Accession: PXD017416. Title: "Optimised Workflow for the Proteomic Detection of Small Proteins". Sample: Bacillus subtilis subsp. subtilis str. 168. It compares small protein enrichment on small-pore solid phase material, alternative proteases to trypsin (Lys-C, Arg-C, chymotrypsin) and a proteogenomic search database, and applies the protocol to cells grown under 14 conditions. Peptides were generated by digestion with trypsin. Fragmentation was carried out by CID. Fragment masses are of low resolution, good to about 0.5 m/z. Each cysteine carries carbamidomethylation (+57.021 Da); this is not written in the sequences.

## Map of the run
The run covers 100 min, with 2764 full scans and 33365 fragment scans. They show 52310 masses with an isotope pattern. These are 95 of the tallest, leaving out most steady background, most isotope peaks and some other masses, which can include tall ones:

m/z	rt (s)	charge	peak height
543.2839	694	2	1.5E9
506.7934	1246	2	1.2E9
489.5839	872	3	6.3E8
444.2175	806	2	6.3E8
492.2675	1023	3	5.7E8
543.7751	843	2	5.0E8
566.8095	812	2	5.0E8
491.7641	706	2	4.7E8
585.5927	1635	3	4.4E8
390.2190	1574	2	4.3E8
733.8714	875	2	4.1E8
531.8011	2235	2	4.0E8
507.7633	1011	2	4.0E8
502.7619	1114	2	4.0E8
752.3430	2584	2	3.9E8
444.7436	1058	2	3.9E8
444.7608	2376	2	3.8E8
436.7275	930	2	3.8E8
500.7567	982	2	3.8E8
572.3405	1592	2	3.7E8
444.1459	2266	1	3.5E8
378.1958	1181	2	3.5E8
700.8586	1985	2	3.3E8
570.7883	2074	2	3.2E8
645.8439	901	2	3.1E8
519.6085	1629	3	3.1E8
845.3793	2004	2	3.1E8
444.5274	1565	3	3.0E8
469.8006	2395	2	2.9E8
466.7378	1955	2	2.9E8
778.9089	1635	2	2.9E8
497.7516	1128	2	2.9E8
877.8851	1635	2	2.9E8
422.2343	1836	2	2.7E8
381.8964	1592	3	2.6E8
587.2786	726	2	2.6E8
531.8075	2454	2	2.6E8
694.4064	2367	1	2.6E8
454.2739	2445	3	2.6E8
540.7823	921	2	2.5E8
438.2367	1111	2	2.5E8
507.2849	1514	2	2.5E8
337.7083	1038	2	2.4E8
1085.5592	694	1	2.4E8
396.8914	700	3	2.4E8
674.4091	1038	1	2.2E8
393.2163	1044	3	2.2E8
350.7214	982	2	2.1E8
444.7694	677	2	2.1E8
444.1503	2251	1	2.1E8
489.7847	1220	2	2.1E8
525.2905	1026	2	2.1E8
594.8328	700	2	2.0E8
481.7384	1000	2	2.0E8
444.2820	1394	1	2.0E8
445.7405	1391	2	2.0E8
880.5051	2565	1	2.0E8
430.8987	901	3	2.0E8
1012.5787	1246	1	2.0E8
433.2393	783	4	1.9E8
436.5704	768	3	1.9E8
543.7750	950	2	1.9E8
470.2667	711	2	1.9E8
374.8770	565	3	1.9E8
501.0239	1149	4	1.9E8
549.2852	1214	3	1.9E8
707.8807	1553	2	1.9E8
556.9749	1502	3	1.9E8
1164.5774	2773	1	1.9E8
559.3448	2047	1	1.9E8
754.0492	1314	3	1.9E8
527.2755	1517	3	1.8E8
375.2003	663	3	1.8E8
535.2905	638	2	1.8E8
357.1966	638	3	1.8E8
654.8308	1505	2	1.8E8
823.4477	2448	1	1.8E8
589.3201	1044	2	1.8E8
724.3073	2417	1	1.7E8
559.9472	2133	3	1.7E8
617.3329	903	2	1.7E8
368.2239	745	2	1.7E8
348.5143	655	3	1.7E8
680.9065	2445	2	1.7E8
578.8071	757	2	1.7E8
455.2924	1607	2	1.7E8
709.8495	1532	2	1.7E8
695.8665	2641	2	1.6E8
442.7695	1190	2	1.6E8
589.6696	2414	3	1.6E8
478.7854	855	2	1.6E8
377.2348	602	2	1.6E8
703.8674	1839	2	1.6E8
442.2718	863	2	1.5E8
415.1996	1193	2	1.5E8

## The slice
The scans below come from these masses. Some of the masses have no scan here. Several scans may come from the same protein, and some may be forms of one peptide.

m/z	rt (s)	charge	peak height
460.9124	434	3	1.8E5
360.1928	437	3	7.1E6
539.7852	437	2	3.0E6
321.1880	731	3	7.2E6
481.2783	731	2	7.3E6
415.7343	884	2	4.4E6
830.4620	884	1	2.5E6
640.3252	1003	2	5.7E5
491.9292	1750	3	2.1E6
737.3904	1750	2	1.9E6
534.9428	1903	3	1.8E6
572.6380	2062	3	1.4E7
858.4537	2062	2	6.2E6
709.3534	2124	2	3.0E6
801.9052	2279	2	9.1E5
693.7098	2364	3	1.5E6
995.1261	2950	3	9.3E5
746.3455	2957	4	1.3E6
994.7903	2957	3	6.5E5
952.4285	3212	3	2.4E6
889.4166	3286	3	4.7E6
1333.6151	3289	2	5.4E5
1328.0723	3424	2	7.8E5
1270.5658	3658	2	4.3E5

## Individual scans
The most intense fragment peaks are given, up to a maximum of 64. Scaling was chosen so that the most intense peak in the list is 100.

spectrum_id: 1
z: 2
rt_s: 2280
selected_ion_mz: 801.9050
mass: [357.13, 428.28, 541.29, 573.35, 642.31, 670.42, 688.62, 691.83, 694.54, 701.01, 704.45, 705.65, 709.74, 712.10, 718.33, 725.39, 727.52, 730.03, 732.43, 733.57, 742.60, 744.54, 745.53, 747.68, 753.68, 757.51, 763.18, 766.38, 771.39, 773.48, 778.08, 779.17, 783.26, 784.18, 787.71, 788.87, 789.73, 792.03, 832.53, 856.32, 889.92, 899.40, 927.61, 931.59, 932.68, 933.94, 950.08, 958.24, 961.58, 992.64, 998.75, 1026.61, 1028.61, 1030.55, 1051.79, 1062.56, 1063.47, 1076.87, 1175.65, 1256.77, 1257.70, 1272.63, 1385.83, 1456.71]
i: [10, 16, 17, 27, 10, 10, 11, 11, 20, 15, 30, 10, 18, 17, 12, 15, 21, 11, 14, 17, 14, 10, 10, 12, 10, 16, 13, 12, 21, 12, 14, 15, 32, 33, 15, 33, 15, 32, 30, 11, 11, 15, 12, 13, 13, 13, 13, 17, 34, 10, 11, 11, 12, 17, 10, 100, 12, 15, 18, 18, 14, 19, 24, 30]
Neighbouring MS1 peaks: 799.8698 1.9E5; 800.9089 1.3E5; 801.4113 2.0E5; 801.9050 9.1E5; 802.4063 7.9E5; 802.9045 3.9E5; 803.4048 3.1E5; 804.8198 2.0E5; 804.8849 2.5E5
Call: AINEITEQMNQLAK
Estimated confidence: 0.99
Protein: Uncharacterized protein YpbS (ypbS, P54160)
Annotation:
y9+ 1062.56
y8+ 961.58
y6+ 704.45
b13+ 1456.71
y7+ 832.53
y5+ 573.35
b12+ 1385.83
b7+ 771.39
b11+ 1272.63
y10+ 1175.65
b9+ 1030.55
b5+ 541.29
b4+ 428.28
b8+ 899.40
y9+ M+1 1063.47
b6+ 642.31

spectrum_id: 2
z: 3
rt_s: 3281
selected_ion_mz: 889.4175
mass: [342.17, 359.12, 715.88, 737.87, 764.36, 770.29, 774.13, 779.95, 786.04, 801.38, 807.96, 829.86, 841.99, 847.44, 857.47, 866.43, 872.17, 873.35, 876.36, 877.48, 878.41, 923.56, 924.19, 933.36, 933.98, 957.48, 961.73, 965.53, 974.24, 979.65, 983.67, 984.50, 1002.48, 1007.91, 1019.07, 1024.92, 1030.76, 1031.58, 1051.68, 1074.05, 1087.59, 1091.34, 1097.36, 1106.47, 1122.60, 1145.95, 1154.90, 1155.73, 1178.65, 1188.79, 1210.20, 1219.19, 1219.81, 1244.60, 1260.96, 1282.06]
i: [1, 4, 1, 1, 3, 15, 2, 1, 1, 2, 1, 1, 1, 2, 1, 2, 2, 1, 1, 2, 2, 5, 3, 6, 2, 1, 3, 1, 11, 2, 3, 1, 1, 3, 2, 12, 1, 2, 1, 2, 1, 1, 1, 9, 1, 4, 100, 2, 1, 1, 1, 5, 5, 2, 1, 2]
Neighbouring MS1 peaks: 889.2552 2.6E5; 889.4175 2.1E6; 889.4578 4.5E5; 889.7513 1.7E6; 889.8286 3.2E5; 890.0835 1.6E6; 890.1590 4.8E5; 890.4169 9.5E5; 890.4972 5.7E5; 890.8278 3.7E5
Call: NDEPYTTDAINEITEQMNQLAKK
Estimated confidence: 0.90
Protein: Uncharacterized protein YpbS (ypbS, P54160)
Annotation:
y20++ 1154.90
y20+++ 770.29
y18++ 1024.92
y17++ 974.24
y19++ 1106.47
y21++ 1219.19
y16++ 923.56
b3+ 359.12
b17++ 983.67
y13++ 774.13
b18-H2O++ 1031.58
y15++ 866.43

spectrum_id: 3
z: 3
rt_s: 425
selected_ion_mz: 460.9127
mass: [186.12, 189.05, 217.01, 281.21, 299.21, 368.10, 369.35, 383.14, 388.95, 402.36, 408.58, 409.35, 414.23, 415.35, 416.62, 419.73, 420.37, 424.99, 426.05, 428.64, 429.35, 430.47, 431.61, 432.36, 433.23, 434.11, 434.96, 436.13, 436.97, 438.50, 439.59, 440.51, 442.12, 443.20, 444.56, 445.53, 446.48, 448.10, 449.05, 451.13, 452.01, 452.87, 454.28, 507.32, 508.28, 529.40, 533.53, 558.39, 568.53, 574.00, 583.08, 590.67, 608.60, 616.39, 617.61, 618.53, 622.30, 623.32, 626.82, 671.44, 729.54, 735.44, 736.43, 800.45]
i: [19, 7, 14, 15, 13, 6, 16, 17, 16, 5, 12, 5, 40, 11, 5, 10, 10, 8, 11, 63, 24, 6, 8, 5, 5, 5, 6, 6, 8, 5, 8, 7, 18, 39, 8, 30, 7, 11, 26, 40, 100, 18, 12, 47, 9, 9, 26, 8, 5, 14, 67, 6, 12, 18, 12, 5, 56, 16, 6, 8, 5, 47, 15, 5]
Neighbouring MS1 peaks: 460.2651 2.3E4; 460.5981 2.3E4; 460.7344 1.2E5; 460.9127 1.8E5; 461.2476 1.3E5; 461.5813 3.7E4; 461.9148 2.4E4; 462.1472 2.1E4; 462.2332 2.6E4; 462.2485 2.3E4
Call: SEVHKAISAHSSK
Estimated confidence: 0.99
Protein: Uncharacterized protein YpbS (ypbS, P54160)
Annotation:
y11++ 583.08
y10++ 533.53
y6+ 616.39
y11+++ 388.95
b2+ 217.01
y5+ 529.40
a2+ 189.05
y8+ 800.45

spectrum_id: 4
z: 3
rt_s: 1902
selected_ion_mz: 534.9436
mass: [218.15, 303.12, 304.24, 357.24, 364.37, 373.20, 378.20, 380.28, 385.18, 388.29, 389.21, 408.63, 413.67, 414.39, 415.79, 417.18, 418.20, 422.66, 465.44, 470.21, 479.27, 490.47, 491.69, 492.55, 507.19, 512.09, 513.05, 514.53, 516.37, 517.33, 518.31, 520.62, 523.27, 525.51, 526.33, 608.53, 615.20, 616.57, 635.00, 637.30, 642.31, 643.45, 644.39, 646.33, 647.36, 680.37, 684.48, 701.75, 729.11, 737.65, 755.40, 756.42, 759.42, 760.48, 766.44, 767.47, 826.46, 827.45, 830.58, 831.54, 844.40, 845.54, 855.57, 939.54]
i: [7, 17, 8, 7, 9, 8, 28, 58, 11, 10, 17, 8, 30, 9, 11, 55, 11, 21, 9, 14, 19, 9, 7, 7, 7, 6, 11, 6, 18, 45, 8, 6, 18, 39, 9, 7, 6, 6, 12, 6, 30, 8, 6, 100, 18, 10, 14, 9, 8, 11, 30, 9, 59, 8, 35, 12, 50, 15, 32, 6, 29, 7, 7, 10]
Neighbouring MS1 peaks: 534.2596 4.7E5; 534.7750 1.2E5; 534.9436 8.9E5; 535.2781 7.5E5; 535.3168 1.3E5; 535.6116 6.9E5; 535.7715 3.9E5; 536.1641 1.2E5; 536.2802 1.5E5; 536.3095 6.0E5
Call: ENMRELAIEEAVAK
Estimated confidence: 0.99
Protein: Uncharacterized protein YpbS (ypbS, P54160)
Annotation:
y6+ 646.33
y7+ 759.42
y7++ 380.28
y5+ 517.33
y8+ 830.58
b5-H2O+ 642.31
b6-H2O+ 755.40
b7-H2O++ 413.67
b7+ 844.40
b7++ 422.66
b8++ 479.27
y6+ M+1 647.36
b8-H2O++ 470.21
b12-H2O++ 684.48
b11-H2O++ 635.00
y8++ 415.79
y13++ 737.65
y4+ 388.29
y12++ 680.37
b6-H2O+ M+1 756.42
y5+ M+1 518.31
y7+ M+1 760.48
b5-H2O+ M+1 643.45
b7+ M+1 845.54
b10++ 608.53
y2+ 218.15
y8+ M+1 831.54

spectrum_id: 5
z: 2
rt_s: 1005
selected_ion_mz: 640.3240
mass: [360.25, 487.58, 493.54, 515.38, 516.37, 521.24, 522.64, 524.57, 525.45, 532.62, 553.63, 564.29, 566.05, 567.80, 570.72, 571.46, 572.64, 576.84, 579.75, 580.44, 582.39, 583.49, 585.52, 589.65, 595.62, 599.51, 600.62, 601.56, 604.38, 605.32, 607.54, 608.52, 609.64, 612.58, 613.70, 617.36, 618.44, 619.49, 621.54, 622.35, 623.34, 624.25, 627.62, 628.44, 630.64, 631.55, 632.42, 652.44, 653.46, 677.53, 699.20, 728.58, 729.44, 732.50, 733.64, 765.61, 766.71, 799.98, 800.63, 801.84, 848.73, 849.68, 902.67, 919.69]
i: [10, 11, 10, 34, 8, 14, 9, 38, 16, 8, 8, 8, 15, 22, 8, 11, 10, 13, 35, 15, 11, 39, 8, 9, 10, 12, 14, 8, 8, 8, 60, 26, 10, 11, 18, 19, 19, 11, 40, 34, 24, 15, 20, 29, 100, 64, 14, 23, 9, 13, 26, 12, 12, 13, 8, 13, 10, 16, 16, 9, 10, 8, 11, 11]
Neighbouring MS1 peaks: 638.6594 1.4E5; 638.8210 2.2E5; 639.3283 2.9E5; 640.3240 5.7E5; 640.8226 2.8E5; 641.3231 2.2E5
Call: (-17.03)-QHEHIKAFMR
Estimated confidence: 0.45
Could also be: something unlisted [0.55]
Protein: Uncharacterized protein YpbS (ypbS, P54160), if the peptide is right
Annotation:
y4+ 524.57
b4+ 515.38
b5+ 628.44
y5+ 652.44
y4+ M+1 525.45
y6+ 765.61
y7+ 902.67
b3-H2O+ 360.25
y5+ M+1 653.46

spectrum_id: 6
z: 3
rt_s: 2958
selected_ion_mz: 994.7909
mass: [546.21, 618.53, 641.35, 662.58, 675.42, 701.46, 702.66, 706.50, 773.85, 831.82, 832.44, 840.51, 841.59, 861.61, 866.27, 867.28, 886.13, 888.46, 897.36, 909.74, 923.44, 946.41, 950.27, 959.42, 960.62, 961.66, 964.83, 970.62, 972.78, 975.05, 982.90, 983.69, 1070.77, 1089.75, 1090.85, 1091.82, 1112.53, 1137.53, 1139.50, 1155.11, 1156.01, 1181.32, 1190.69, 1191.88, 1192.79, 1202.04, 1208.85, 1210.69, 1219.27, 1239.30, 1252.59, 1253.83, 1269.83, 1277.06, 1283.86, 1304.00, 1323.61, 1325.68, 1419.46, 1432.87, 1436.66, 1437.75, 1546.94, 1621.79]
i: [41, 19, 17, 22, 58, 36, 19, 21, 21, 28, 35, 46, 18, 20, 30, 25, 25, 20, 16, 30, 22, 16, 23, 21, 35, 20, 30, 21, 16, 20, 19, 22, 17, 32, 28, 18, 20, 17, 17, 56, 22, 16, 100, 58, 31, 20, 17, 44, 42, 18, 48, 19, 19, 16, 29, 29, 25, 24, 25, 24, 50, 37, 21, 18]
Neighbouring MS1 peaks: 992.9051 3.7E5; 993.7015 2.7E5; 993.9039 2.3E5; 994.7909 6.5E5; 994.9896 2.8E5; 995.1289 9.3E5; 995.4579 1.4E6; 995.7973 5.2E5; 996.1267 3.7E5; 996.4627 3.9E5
Relative to scan 2, this peptide measures about 316.12 Da heavier. The peaks in common include scan 2's y13++, y15++, y16++ and y21++. Shifted by that mass: scan 2's b3+ to 675.42 (b5+ here).
Call: CRNDEPYTTDAINEITEQMNQLAKK
Estimated confidence: 0.99
Protein: Uncharacterized protein YpbS (ypbS, P54160)
Annotation:
y10+ 1190.69
b5+ 675.42
y10+ M+1 1191.88
b12+ 1436.66
b10+ 1252.59
b14++ 840.51
y21++ 1219.27
b4+ 546.21
b12+ M+1 1437.75
y6+ 701.46
y8+ 960.62
y7+ 832.44
y9+ 1089.75
y15++ 866.27
b11+ 1323.61
y12+ 1432.87
y16++ 923.44
b11++ 662.58
y13+ 1546.94
y13++ 773.85
y8+ M+1 961.66
b9+ 1137.53
y22++ 1277.06

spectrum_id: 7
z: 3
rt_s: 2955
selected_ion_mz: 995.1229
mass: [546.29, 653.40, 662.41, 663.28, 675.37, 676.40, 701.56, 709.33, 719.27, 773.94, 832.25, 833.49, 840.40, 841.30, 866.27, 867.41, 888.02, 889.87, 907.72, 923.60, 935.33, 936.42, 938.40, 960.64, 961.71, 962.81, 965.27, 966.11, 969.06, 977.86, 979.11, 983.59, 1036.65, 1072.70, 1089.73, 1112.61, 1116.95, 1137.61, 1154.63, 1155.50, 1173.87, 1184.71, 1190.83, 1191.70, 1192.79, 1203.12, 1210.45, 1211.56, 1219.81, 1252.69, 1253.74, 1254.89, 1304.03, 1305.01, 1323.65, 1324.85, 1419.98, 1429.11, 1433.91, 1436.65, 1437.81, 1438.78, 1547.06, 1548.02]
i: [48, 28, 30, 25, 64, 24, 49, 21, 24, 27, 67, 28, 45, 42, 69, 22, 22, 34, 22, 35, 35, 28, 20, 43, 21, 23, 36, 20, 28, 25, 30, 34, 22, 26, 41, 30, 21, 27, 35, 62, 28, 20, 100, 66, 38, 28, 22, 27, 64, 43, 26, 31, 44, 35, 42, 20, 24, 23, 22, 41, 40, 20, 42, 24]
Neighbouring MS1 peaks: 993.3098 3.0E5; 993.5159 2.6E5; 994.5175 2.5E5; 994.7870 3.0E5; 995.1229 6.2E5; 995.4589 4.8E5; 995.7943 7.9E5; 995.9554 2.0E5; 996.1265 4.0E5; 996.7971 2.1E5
Call: CRNDEPYTTDAINEITEQMNQLAKK with an M+1 precursor
Estimated confidence: 0.90
Protein: Uncharacterized protein YpbS (ypbS, P54160)
Annotation:
y10+ 1190.83
y15++ 866.27
y10+ M+1 1191.70
b5+ 675.37
y6+ 701.56
b4+ 546.29
b14++ 840.40
y11+ 1304.03
y8+ 960.64
b10+ 1252.69
y13+ 1547.06
b11+ 1323.65
y9+ 1089.73
b12+ 1436.65
b12+ M+1 1437.81
y16++ 923.60
y11+ M+1 1305.01
y20++ 1154.63
b7+ 935.33
y23+++ 889.87
b11++ 662.41
b9+ 1137.61
y13++ 773.94
y9-NH3+ 1072.70
b10+ M+1 1253.74
b5+ M+1 676.40
y13+ M+1 1548.02
b12++ 719.27
y21-H2O++ 1210.45
b8+ 1036.65
b15-H2O++ 888.02
y8+ M+1 961.71
b11+ M+1 1324.85

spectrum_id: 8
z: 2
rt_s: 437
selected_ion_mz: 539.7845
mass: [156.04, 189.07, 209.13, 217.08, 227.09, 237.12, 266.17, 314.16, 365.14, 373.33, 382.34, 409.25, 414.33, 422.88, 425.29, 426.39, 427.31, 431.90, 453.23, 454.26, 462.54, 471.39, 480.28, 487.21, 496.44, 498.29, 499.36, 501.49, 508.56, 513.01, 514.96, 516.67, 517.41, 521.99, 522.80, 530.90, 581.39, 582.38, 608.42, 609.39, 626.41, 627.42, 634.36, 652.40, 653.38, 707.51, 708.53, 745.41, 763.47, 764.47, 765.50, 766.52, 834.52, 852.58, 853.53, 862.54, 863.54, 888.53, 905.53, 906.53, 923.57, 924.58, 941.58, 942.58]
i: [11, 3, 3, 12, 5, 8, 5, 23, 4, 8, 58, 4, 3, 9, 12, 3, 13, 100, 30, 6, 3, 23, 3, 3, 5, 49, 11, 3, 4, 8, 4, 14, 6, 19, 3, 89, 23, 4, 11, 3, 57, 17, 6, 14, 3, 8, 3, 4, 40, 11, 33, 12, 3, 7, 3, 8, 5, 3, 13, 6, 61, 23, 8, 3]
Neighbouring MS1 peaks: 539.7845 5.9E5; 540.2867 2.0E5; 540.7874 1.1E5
Compared with scan 3, the neutral mass is about 302.16 Da lighter. Shared peaks include that scan's b2+. Moved by the same mass, divided by the ion's charge: scan 3's y5+ to 227.09 (y2+ here), y6+ to 314.16 (y3+ here), y8+ to 498.29 (y5+ here), y10++ to 382.34 (y7++ here), y11++ to 431.90 (y8++ here).
Call: SEVHKAISAH
Estimated confidence: 0.99
Protein: Uncharacterized protein YpbS (ypbS, P54160)
Annotation:
y8++ 431.90
precursor-H2O++ 530.90
b9+ 923.57
y7++ 382.34
y6+ 626.41
y5+ 498.29
y7+ 763.47
b7+ 765.50
b4+ 453.23
b9+ M+1 924.58
b5+ 581.39
y3+ 314.16
y6+ M+1 627.42
b6+ 652.40
b9-H2O+ 905.53
y4+ 427.31
b2+ 217.08
b7+ M+1 766.52
a4+ 425.29
y1+ 156.04
y7+ M+1 764.47
y5+ M+1 499.36
y6-H2O+ 608.42
y8-H2O++ 422.88
y8+ 862.54
b8+ 852.58
b6-H2O+ 634.36
b4+ M+1 454.26
y2+ 227.09
y9++ 496.44
y8+ M+1 863.54
y7-H2O+ 745.41
b5+ M+1 582.38
y4-H2O+ 409.25
a2+ 189.07
y5-H2O+ 480.28
b8-H2O+ 834.52
b6+ M+1 653.38
b8+ M+1 853.53
y2-H2O+ 209.13

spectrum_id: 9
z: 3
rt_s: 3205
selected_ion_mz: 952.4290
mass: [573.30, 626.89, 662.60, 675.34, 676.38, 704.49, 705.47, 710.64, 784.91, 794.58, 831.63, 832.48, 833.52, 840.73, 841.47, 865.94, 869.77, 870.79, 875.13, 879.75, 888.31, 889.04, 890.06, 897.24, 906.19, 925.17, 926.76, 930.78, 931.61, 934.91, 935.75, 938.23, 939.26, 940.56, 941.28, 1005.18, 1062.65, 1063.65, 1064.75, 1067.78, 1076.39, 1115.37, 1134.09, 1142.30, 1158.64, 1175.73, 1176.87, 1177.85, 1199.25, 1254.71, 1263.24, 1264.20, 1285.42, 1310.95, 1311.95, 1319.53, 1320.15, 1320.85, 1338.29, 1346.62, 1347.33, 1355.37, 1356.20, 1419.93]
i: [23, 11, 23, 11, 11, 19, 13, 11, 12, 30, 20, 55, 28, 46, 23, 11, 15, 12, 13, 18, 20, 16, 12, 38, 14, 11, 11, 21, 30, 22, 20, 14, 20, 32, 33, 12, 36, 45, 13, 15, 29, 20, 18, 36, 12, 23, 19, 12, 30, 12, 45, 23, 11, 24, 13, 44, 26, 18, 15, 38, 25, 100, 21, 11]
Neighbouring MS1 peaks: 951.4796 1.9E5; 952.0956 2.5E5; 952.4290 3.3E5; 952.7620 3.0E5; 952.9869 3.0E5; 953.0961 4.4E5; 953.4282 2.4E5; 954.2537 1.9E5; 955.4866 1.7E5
Relative to scan 6, the neutral mass is about 127.09 Da lighter. Shared peaks include that scan's b5+, b11++ and b14++. Shifted by that mass, divided by the ion's charge: that scan's y13+ to 1419.93 (y12+ here), y13++ to 710.64 (y12++ here).
Call: CRNDEPYTTDAIN(+0.98)EITEQMNQLAK
Estimated confidence: 0.60
Could also be: CRN(+0.98)DEPYTTDAINEITEQMNQLAK [0.15]; CRNDEPYTTDAINEITEQ(+0.98)MNQLAK [0.10]; something unlisted [0.15]
Protein: Uncharacterized protein YpbS (ypbS, P54160)
Annotation (best match):
b23++ 1355.37
y7+ 832.48
b14++ 840.73
b21++ 1263.24
b22++ 1319.53
b15++ 897.24
y9+ 1062.65
b19++ 1142.30
b20++ 1199.25
b18++ 1076.39
y7+ M+1 833.52
y10+ 1175.73
b11++ 662.60
y5+ 573.30
y6+ 704.49
y10+ M+1 1176.87
y10-NH3+ 1158.64
b5+ 675.34
b10++ 626.89
y12+ 1419.93
y12++ 710.64

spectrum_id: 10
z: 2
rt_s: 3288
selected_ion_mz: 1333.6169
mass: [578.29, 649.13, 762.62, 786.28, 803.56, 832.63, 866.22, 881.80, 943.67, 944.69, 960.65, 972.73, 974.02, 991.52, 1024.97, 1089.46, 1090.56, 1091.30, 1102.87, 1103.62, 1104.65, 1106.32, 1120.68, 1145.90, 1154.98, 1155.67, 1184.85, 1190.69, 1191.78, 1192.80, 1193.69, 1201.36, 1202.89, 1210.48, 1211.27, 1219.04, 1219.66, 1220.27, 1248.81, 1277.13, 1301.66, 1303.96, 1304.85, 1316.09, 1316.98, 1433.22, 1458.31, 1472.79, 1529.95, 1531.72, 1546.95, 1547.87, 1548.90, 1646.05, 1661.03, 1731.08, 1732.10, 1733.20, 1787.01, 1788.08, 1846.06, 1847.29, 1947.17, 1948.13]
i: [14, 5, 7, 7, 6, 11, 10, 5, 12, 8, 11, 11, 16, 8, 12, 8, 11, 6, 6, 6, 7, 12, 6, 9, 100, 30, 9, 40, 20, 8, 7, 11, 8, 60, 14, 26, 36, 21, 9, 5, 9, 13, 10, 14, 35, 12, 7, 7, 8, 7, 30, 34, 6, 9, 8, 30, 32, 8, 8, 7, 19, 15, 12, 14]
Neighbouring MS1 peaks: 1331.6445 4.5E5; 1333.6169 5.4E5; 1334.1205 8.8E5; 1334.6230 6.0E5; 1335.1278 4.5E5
The same neutral mass as scan 2, in a different charge state and at about the same time. Shared peaks include scan 2's y15++, y18++, y19++ and y20++.
Call: NDEPYTTDAINEITEQMNQLAKK
Estimated confidence: 0.99
Protein: Uncharacterized protein YpbS (ypbS, P54160)
Annotation:
y20++ 1154.98
y21-H2O++ 1210.48
y10+ 1190.69
y13+ M+1 1547.87
y15+ M+1 1732.10
y15+ 1731.08
y13+ 1546.95
y10+ M+1 1191.78
y16+ 1846.06
y17+ M+1 1948.13
y11+ 1303.96
y17+ 1947.17
y8-NH3+ 943.67
y18++ 1024.97
y19++ 1106.32
y7+ 832.63
y8+ 960.65
y11+ M+1 1304.85
y15++ 866.22
y20-H2O++ 1145.90
y13-NH3+ 1529.95
y8-NH3+ M+1 944.69
b10+ 1120.68
b7-H2O+ 803.56
b10-NH3+ 1103.62

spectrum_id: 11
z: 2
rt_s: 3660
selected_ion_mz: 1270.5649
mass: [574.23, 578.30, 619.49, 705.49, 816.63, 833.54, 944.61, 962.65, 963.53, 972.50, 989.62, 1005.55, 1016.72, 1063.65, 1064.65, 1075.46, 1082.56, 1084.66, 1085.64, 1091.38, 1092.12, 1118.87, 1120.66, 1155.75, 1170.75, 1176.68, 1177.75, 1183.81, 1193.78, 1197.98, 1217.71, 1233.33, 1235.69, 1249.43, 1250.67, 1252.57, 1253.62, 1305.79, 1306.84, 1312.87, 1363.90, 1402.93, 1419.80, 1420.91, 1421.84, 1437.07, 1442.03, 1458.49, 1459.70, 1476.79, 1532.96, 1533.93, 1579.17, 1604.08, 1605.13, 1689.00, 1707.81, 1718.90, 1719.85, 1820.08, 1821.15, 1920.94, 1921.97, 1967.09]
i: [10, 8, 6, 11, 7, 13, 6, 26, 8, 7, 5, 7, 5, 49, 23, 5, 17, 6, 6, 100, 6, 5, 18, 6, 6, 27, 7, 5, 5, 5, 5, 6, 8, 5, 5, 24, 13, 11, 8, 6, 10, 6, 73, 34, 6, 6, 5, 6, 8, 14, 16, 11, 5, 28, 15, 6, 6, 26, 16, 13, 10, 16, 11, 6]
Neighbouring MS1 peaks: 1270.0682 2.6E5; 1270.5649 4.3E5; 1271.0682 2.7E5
Call: NDEPYTTDAINEITEQMNQ(+0.98)LAK with an M+1 precursor
Estimated confidence: 0.85
Could also be: something unlisted [0.15]
Protein: Uncharacterized protein YpbS (ypbS, P54160)
Annotation:
y19++ 1091.38
y12+ 1419.80
y9+ 1063.65
y12+ M+1 1420.91
y14+ 1604.08
y10+ 1176.68
y8+ 962.65
y15+ 1718.90
y9+ M+1 1064.65
b10+ 1120.66
y15+ M+1 1719.85
y17+ 1920.94
y13+ 1532.96
y14+ M+1 1605.13
b13+ 1476.79
y7+ 833.54
y16+ 1820.08
y11+ 1305.79
y13+ M+1 1533.93
y6+ 705.49
y17+ M+1 1921.97
b12+ 1363.90
y16+ M+1 1821.15
y11+ M+1 1306.84
b13-NH3+ 1459.70
y8+ M+1 963.53
y7-NH3+ 816.63
y10+ M+1 1177.75
b5+ 619.49
y12-NH3+ 1402.93
y20++ 1155.75
b15-H2O+ 1689.00
y8-H2O+ 944.61
b11-NH3+ 1217.71
b9-H2O+ 989.62

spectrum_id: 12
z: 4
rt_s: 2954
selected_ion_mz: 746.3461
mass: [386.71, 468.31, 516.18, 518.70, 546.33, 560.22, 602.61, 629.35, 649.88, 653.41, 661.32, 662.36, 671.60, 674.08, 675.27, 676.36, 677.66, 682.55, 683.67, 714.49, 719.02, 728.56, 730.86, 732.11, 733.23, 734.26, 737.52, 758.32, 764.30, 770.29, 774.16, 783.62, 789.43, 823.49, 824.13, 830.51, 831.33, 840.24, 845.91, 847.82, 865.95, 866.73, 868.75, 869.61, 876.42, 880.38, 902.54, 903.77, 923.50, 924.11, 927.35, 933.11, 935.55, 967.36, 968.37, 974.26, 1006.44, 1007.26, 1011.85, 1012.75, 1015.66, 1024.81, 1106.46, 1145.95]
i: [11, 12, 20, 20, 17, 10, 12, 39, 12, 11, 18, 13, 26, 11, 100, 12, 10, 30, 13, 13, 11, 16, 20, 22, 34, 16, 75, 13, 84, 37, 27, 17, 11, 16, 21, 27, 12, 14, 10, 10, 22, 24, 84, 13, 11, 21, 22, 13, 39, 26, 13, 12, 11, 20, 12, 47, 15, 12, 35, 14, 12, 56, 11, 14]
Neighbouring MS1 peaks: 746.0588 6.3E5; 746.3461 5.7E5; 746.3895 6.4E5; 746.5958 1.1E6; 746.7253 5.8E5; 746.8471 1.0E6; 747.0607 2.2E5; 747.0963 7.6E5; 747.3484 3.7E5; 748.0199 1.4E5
The same neutral mass as scan 6, at another charge and at about the same time. Recurring here: scan 6's b4+, b5+, y13++, y15++ and y16++.
Call: CRNDEPYTTDAINEITEQMNQLAKK
Estimated confidence: 0.90
Protein: Uncharacterized protein YpbS (ypbS, P54160)
Annotation:
b5+ 675.27
y18++ 1024.81
y17++ 974.26
y16++ 923.50
y20+++ 770.29
b17++ 1011.85
y14++ 830.51
y13++ 774.16
y15++ 865.95
b8++ 518.70
b4+ 546.33
b7++ 468.31
b5+ M+1 676.36
b6++ 386.71
b12++ 719.02

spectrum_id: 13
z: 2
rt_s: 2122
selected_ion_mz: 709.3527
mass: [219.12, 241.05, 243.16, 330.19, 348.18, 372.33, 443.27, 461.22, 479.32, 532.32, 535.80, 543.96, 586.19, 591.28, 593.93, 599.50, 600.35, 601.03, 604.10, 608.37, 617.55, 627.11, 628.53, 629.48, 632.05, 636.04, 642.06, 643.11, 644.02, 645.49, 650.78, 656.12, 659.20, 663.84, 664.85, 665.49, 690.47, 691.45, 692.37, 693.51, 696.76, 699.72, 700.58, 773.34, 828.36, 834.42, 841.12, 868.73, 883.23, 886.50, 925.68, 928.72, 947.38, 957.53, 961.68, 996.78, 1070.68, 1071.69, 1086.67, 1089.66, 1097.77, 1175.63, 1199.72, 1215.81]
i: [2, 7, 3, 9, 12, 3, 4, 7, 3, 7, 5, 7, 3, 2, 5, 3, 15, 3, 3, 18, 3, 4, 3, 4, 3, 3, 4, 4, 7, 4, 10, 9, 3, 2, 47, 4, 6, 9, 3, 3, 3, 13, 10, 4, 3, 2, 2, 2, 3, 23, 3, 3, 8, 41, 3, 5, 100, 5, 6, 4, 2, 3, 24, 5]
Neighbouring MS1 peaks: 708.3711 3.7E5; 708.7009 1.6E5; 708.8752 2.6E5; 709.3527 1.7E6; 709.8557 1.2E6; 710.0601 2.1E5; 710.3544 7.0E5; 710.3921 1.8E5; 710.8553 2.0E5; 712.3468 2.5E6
Call: LENMRELAIEEA
Estimated confidence: 0.99
Protein: Uncharacterized protein YpbS (ypbS, P54160)
Annotation:
b9+ 1070.68
b11++ 664.85
b8+ 957.53
b10+ 1199.72
b7+ 886.50
b10++ 600.35
y3+ 348.18
y3-H2O+ 330.19
y4+ 461.22
y5+ 532.32
b9+ M+1 1071.69
y6+ 645.49
b6+ 773.34
y4-H2O+ 443.27
b2+ 243.16
y10+ 1175.63
y2+ 219.12

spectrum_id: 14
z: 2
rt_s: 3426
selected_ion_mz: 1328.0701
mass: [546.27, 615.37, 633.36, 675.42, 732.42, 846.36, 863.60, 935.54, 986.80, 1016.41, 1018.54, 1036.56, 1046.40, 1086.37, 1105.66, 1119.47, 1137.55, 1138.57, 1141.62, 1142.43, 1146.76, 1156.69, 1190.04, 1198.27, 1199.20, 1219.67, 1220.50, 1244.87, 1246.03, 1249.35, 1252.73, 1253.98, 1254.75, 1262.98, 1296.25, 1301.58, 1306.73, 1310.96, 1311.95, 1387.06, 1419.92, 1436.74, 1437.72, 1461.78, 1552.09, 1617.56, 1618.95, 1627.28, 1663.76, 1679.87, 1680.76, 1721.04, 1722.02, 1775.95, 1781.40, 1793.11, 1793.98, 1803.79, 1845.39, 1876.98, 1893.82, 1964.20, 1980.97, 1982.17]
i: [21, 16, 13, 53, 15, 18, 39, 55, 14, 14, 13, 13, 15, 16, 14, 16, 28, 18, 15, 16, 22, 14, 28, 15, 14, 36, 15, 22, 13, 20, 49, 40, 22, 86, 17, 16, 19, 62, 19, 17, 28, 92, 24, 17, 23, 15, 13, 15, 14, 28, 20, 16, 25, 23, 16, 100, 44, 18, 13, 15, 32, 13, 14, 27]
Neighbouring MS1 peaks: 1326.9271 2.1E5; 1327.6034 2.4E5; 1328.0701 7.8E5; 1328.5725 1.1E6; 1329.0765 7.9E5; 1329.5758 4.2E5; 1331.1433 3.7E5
Compared with scan 6, the neutral mass is about 327.23 Da lighter. Shared peaks include scan 6's b4+, b5+, b9+, b10+ and b12+. Moved by the same mass: that scan's y8+ to 633.36 (y5+ here), y10+ to 863.60 (y7+ here), y12+ to 1105.66 (y9+ here), y13+ to 1219.67 (y10+ here).
Call: CRNDEPYTTDAINEITEQMNQL
Estimated confidence: 0.99
Protein: Uncharacterized protein YpbS (ypbS, P54160)
Annotation:
b15+ 1793.11
b12+ 1436.74
b21++ 1262.98
b7+ 935.54
b5+ 675.42
b10+ 1252.73
b15+ M+1 1793.98
y7+ 863.60
y10+ 1219.67
b16+ 1893.82
b9+ 1137.55
b14+ 1679.87
b12+ M+1 1437.72
b15-NH3+ 1775.95
b4+ 546.27
b14+ M+1 1680.76
b11-NH3+ 1306.73
b9+ M+1 1138.57
y5-H2O+ 615.37
y15+ 1721.04
b9-H2O+ 1119.47
b16-NH3+ 1876.98
y10+ M+1 1220.50
y9+ 1105.66
y17+ 1980.97
y5+ 633.36
b8+ 1036.56
b8-H2O+ 1018.54

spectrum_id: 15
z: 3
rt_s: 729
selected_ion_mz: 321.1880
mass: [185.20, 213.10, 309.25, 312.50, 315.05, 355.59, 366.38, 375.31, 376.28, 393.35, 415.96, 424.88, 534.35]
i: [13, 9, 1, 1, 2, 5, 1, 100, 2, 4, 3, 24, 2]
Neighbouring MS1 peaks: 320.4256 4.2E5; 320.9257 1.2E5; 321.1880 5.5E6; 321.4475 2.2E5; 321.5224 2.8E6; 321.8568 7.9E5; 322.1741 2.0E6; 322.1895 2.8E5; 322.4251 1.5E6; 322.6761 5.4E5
Call: LVSKEMVR
Estimated confidence: 0.90
Protein: Uncharacterized protein YpbS (ypbS, P54160)
Annotation:
y6++ 375.31
y7++ 424.88
a2+ 185.20
b2+ 213.10
y7-H2O++ 415.96
y4+ 534.35

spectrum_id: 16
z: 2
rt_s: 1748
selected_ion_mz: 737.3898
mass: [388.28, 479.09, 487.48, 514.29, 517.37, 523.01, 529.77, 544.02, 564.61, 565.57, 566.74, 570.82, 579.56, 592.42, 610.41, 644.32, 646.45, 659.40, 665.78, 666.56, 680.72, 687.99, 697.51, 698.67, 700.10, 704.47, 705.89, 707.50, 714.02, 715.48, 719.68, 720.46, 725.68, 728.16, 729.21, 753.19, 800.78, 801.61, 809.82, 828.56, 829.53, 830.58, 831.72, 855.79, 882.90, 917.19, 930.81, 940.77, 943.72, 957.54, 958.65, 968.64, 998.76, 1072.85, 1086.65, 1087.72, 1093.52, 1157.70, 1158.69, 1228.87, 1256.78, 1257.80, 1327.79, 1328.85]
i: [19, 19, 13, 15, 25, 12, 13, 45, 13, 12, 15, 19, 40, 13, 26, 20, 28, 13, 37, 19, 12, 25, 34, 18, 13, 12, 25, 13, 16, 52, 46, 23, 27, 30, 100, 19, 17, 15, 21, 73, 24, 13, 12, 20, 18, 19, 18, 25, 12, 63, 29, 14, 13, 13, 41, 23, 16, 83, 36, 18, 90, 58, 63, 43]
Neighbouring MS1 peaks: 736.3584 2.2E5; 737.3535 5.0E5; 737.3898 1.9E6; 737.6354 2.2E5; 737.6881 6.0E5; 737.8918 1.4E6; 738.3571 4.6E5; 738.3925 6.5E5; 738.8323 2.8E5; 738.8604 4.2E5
Against scan 4, this peptide measures about 129.04 Da lighter. Shared peaks include scan 4's y4+, y5+, y6+, y8+ and y12++. Shifted by that mass, divided by the ion's charge: scan 4's b7+ to 715.48 (b6+ here), b10++ to 544.02 (b9++ here).
Call: NMRELAIEEAVAK
Estimated confidence: 0.99
Protein: Uncharacterized protein YpbS (ypbS, P54160)
Annotation:
b11+ 1256.78
b10+ 1157.70
b7+ 828.56
b12+ 1327.79
b8+ 957.54
b11+ M+1 1257.80
b6+ 715.48
b9++ 544.02
b12+ M+1 1328.85
b9+ 1086.65
b10++ 579.56
b10+ M+1 1158.69
b6-H2O+ 697.51
b8+ M+1 958.65
y6+ 646.45
y5+ 517.37
b7+ M+1 829.53
b9+ M+1 1087.72
b5+ 644.32
y4+ 388.28
y11+ 1228.87
b6-H2O+ M+1 698.67
b4-NH3+ 514.29
y8+ 830.58
y10+ 1072.85
y9+ 943.72
y12++ 680.72

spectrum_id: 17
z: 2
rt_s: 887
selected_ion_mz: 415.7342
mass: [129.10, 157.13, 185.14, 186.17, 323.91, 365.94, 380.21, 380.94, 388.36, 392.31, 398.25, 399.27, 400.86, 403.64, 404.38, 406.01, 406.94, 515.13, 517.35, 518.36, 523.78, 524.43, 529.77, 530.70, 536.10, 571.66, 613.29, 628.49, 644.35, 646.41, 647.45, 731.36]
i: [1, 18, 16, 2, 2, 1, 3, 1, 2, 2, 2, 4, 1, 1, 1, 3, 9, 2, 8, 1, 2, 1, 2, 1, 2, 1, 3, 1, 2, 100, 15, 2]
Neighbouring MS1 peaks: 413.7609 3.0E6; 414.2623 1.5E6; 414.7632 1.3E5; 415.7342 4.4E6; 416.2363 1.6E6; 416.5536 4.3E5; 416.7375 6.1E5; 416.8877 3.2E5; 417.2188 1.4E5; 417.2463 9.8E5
Compared with scan 16, this peptide measures about 643.31 Da lighter. Shared peaks include scan 16's y5+ and y6+. Shifted by that mass: that scan's b7+ to 185.14 (b2+ here), b11+ to 613.29 (b6+ here).
Call: AIEEAVAK
Estimated confidence: 0.99
Protein: Uncharacterized protein YpbS (ypbS, P54160)
Annotation:
y6+ 646.41
a2+ 157.13
b2+ 185.14
y6+ M+1 647.45
precursor-H2O++ 406.94
y5+ 517.35
y7++ 380.21
b6+ 613.29
y5+ M+1 518.36

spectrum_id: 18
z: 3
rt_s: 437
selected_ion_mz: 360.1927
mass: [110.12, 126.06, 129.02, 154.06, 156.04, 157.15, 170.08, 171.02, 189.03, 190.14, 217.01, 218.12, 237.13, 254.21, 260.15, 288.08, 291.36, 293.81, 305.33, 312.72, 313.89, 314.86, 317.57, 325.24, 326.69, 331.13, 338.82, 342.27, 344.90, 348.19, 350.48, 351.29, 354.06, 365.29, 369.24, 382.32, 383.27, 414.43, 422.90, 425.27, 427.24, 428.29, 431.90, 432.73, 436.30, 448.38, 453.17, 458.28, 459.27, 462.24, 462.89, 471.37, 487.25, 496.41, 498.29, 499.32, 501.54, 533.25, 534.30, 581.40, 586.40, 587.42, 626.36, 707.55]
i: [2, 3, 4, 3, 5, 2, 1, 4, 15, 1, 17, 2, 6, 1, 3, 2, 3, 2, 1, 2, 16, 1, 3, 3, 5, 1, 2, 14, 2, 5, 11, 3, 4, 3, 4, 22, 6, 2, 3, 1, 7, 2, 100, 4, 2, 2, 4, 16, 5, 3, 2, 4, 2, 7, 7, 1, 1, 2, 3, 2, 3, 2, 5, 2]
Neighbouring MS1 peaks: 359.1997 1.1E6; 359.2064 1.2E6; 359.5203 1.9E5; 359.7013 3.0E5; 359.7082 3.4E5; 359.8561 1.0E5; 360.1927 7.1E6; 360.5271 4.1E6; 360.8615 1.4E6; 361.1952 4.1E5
Same neutral mass as scan 8, at another charge and at about the same time. The peaks in common include scan 8's b4+, y1+, y4+, y5+, y6+, y7++, y8++ and y9++.
Call: SEVHKAISAH
Estimated confidence: 0.99
Protein: Uncharacterized protein YpbS (ypbS, P54160)
Annotation:
y8++ 431.90
y7++ 382.32
b2+ 217.01
y6++ 313.89
a2+ 189.03
y4+ 427.24
y5+ 498.29
y9++ 496.41
y6+ 626.36
y1+ 156.04
b6++ 326.69
b4+ 453.17
b9++ 462.24
a3+ 288.08
y4+ M+1 428.29
y5+ M+1 499.32

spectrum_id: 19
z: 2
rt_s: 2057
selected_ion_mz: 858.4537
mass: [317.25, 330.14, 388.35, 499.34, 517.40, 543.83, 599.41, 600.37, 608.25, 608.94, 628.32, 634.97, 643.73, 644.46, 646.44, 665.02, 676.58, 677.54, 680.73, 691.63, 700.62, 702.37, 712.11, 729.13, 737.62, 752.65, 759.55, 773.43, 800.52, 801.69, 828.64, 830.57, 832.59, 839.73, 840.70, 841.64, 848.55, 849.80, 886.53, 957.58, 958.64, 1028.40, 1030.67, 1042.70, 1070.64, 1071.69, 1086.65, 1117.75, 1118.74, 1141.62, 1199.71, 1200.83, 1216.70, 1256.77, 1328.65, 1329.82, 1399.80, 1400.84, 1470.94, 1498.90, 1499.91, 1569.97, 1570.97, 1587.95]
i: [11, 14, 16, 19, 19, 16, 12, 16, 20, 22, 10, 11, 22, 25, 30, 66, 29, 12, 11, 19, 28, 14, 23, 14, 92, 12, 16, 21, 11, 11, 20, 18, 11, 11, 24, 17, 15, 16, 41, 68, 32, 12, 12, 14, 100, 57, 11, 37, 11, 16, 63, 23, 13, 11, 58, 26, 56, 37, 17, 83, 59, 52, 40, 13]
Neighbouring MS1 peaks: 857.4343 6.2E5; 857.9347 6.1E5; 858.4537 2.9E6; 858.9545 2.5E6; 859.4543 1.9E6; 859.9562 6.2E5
Compared with scan 4, this peptide measures about 113.08 Da heavier. Shared peaks include that scan's y4+, y5+, y6+, y7+, y8+, y12++ and y13++. Moved by the same mass, divided by the ion's charge: that scan's b7+ to 957.58 (b8+ here), b10++ to 665.02 (b11++ here).
Call: LENMRELAIEEAVAK
Estimated confidence: 0.99
Protein: Uncharacterized protein YpbS (ypbS, P54160)
Annotation:
b9+ 1070.64
y13++ 737.62
b13+ 1498.90
b8+ 957.58
b11++ 665.02
b10+ 1199.71
b13+ M+1 1499.91
b11+ 1328.65
b9+ M+1 1071.69
b12+ 1399.80
b14+ 1569.97
b7+ 886.53
b14+ M+1 1570.97
b12+ M+1 1400.84
b8+ M+1 958.64
y6+ 646.44
b12++ 700.62
b11+ M+1 1329.82
b5+ 644.46
b10+ M+1 1200.83
b6+ 773.43
y5+ 517.40
y5-H2O+ 499.34
y8+ 830.57
b10++ 600.37
y4+ 388.35
y7+ 759.55
precursor-H2O++ 849.80
a9+ 1042.70
y12++ 680.73
y3+ 317.25
y6-H2O+ 628.32

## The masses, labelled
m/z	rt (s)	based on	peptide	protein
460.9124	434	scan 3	SEVHKAISAHSSK	ypbS
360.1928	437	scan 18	SEVHKAISAH	ypbS
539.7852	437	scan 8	SEVHKAISAH	ypbS
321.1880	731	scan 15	LVSKEMVR	ypbS
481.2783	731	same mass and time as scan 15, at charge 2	LVSKEMVR	ypbS
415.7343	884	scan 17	AIEEAVAK	ypbS
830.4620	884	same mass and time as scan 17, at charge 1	AIEEAVAK	ypbS
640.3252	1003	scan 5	(-17.03)-QHEHIKAFMR (only a guess)	ypbS, if the peptide is right
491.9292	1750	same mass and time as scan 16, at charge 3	NMRELAIEEAVAK	ypbS
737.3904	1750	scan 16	NMRELAIEEAVAK	ypbS
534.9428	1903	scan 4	ENMRELAIEEAVAK	ypbS
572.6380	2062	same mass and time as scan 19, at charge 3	LENMRELAIEEAVAK	ypbS
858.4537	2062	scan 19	LENMRELAIEEAVAK	ypbS
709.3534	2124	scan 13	LENMRELAIEEA	ypbS
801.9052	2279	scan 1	AINEITEQMNQLAK	ypbS
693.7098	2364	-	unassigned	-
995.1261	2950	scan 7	CRNDEPYTTDAINEITEQMNQLAKK with an M+1 precursor	ypbS
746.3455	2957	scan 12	CRNDEPYTTDAINEITEQMNQLAKK	ypbS
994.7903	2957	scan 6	CRNDEPYTTDAINEITEQMNQLAKK	ypbS
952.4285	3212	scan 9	CRNDEPYTTDAIN(+0.98)EITEQMNQLAK (site uncertain)	ypbS
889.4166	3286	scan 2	NDEPYTTDAINEITEQMNQLAKK	ypbS
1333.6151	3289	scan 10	NDEPYTTDAINEITEQMNQLAKK	ypbS
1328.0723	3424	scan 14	CRNDEPYTTDAINEITEQMNQL	ypbS
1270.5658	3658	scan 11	NDEPYTTDAINEITEQMNQ(+0.98)LAK with an M+1 precursor	ypbS

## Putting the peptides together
- Scans 1, 2, 3, 4, 6, 7, 8, 9, 10, 11, 12, 13, 14, 15, 16, 17, 18 and 19: 14 peptides of Uncharacterized protein YpbS (ypbS, P54160). These scans cover residues 2-14, 25-64 and 72-79 of its 85 residues. Scan 5 may belong here too.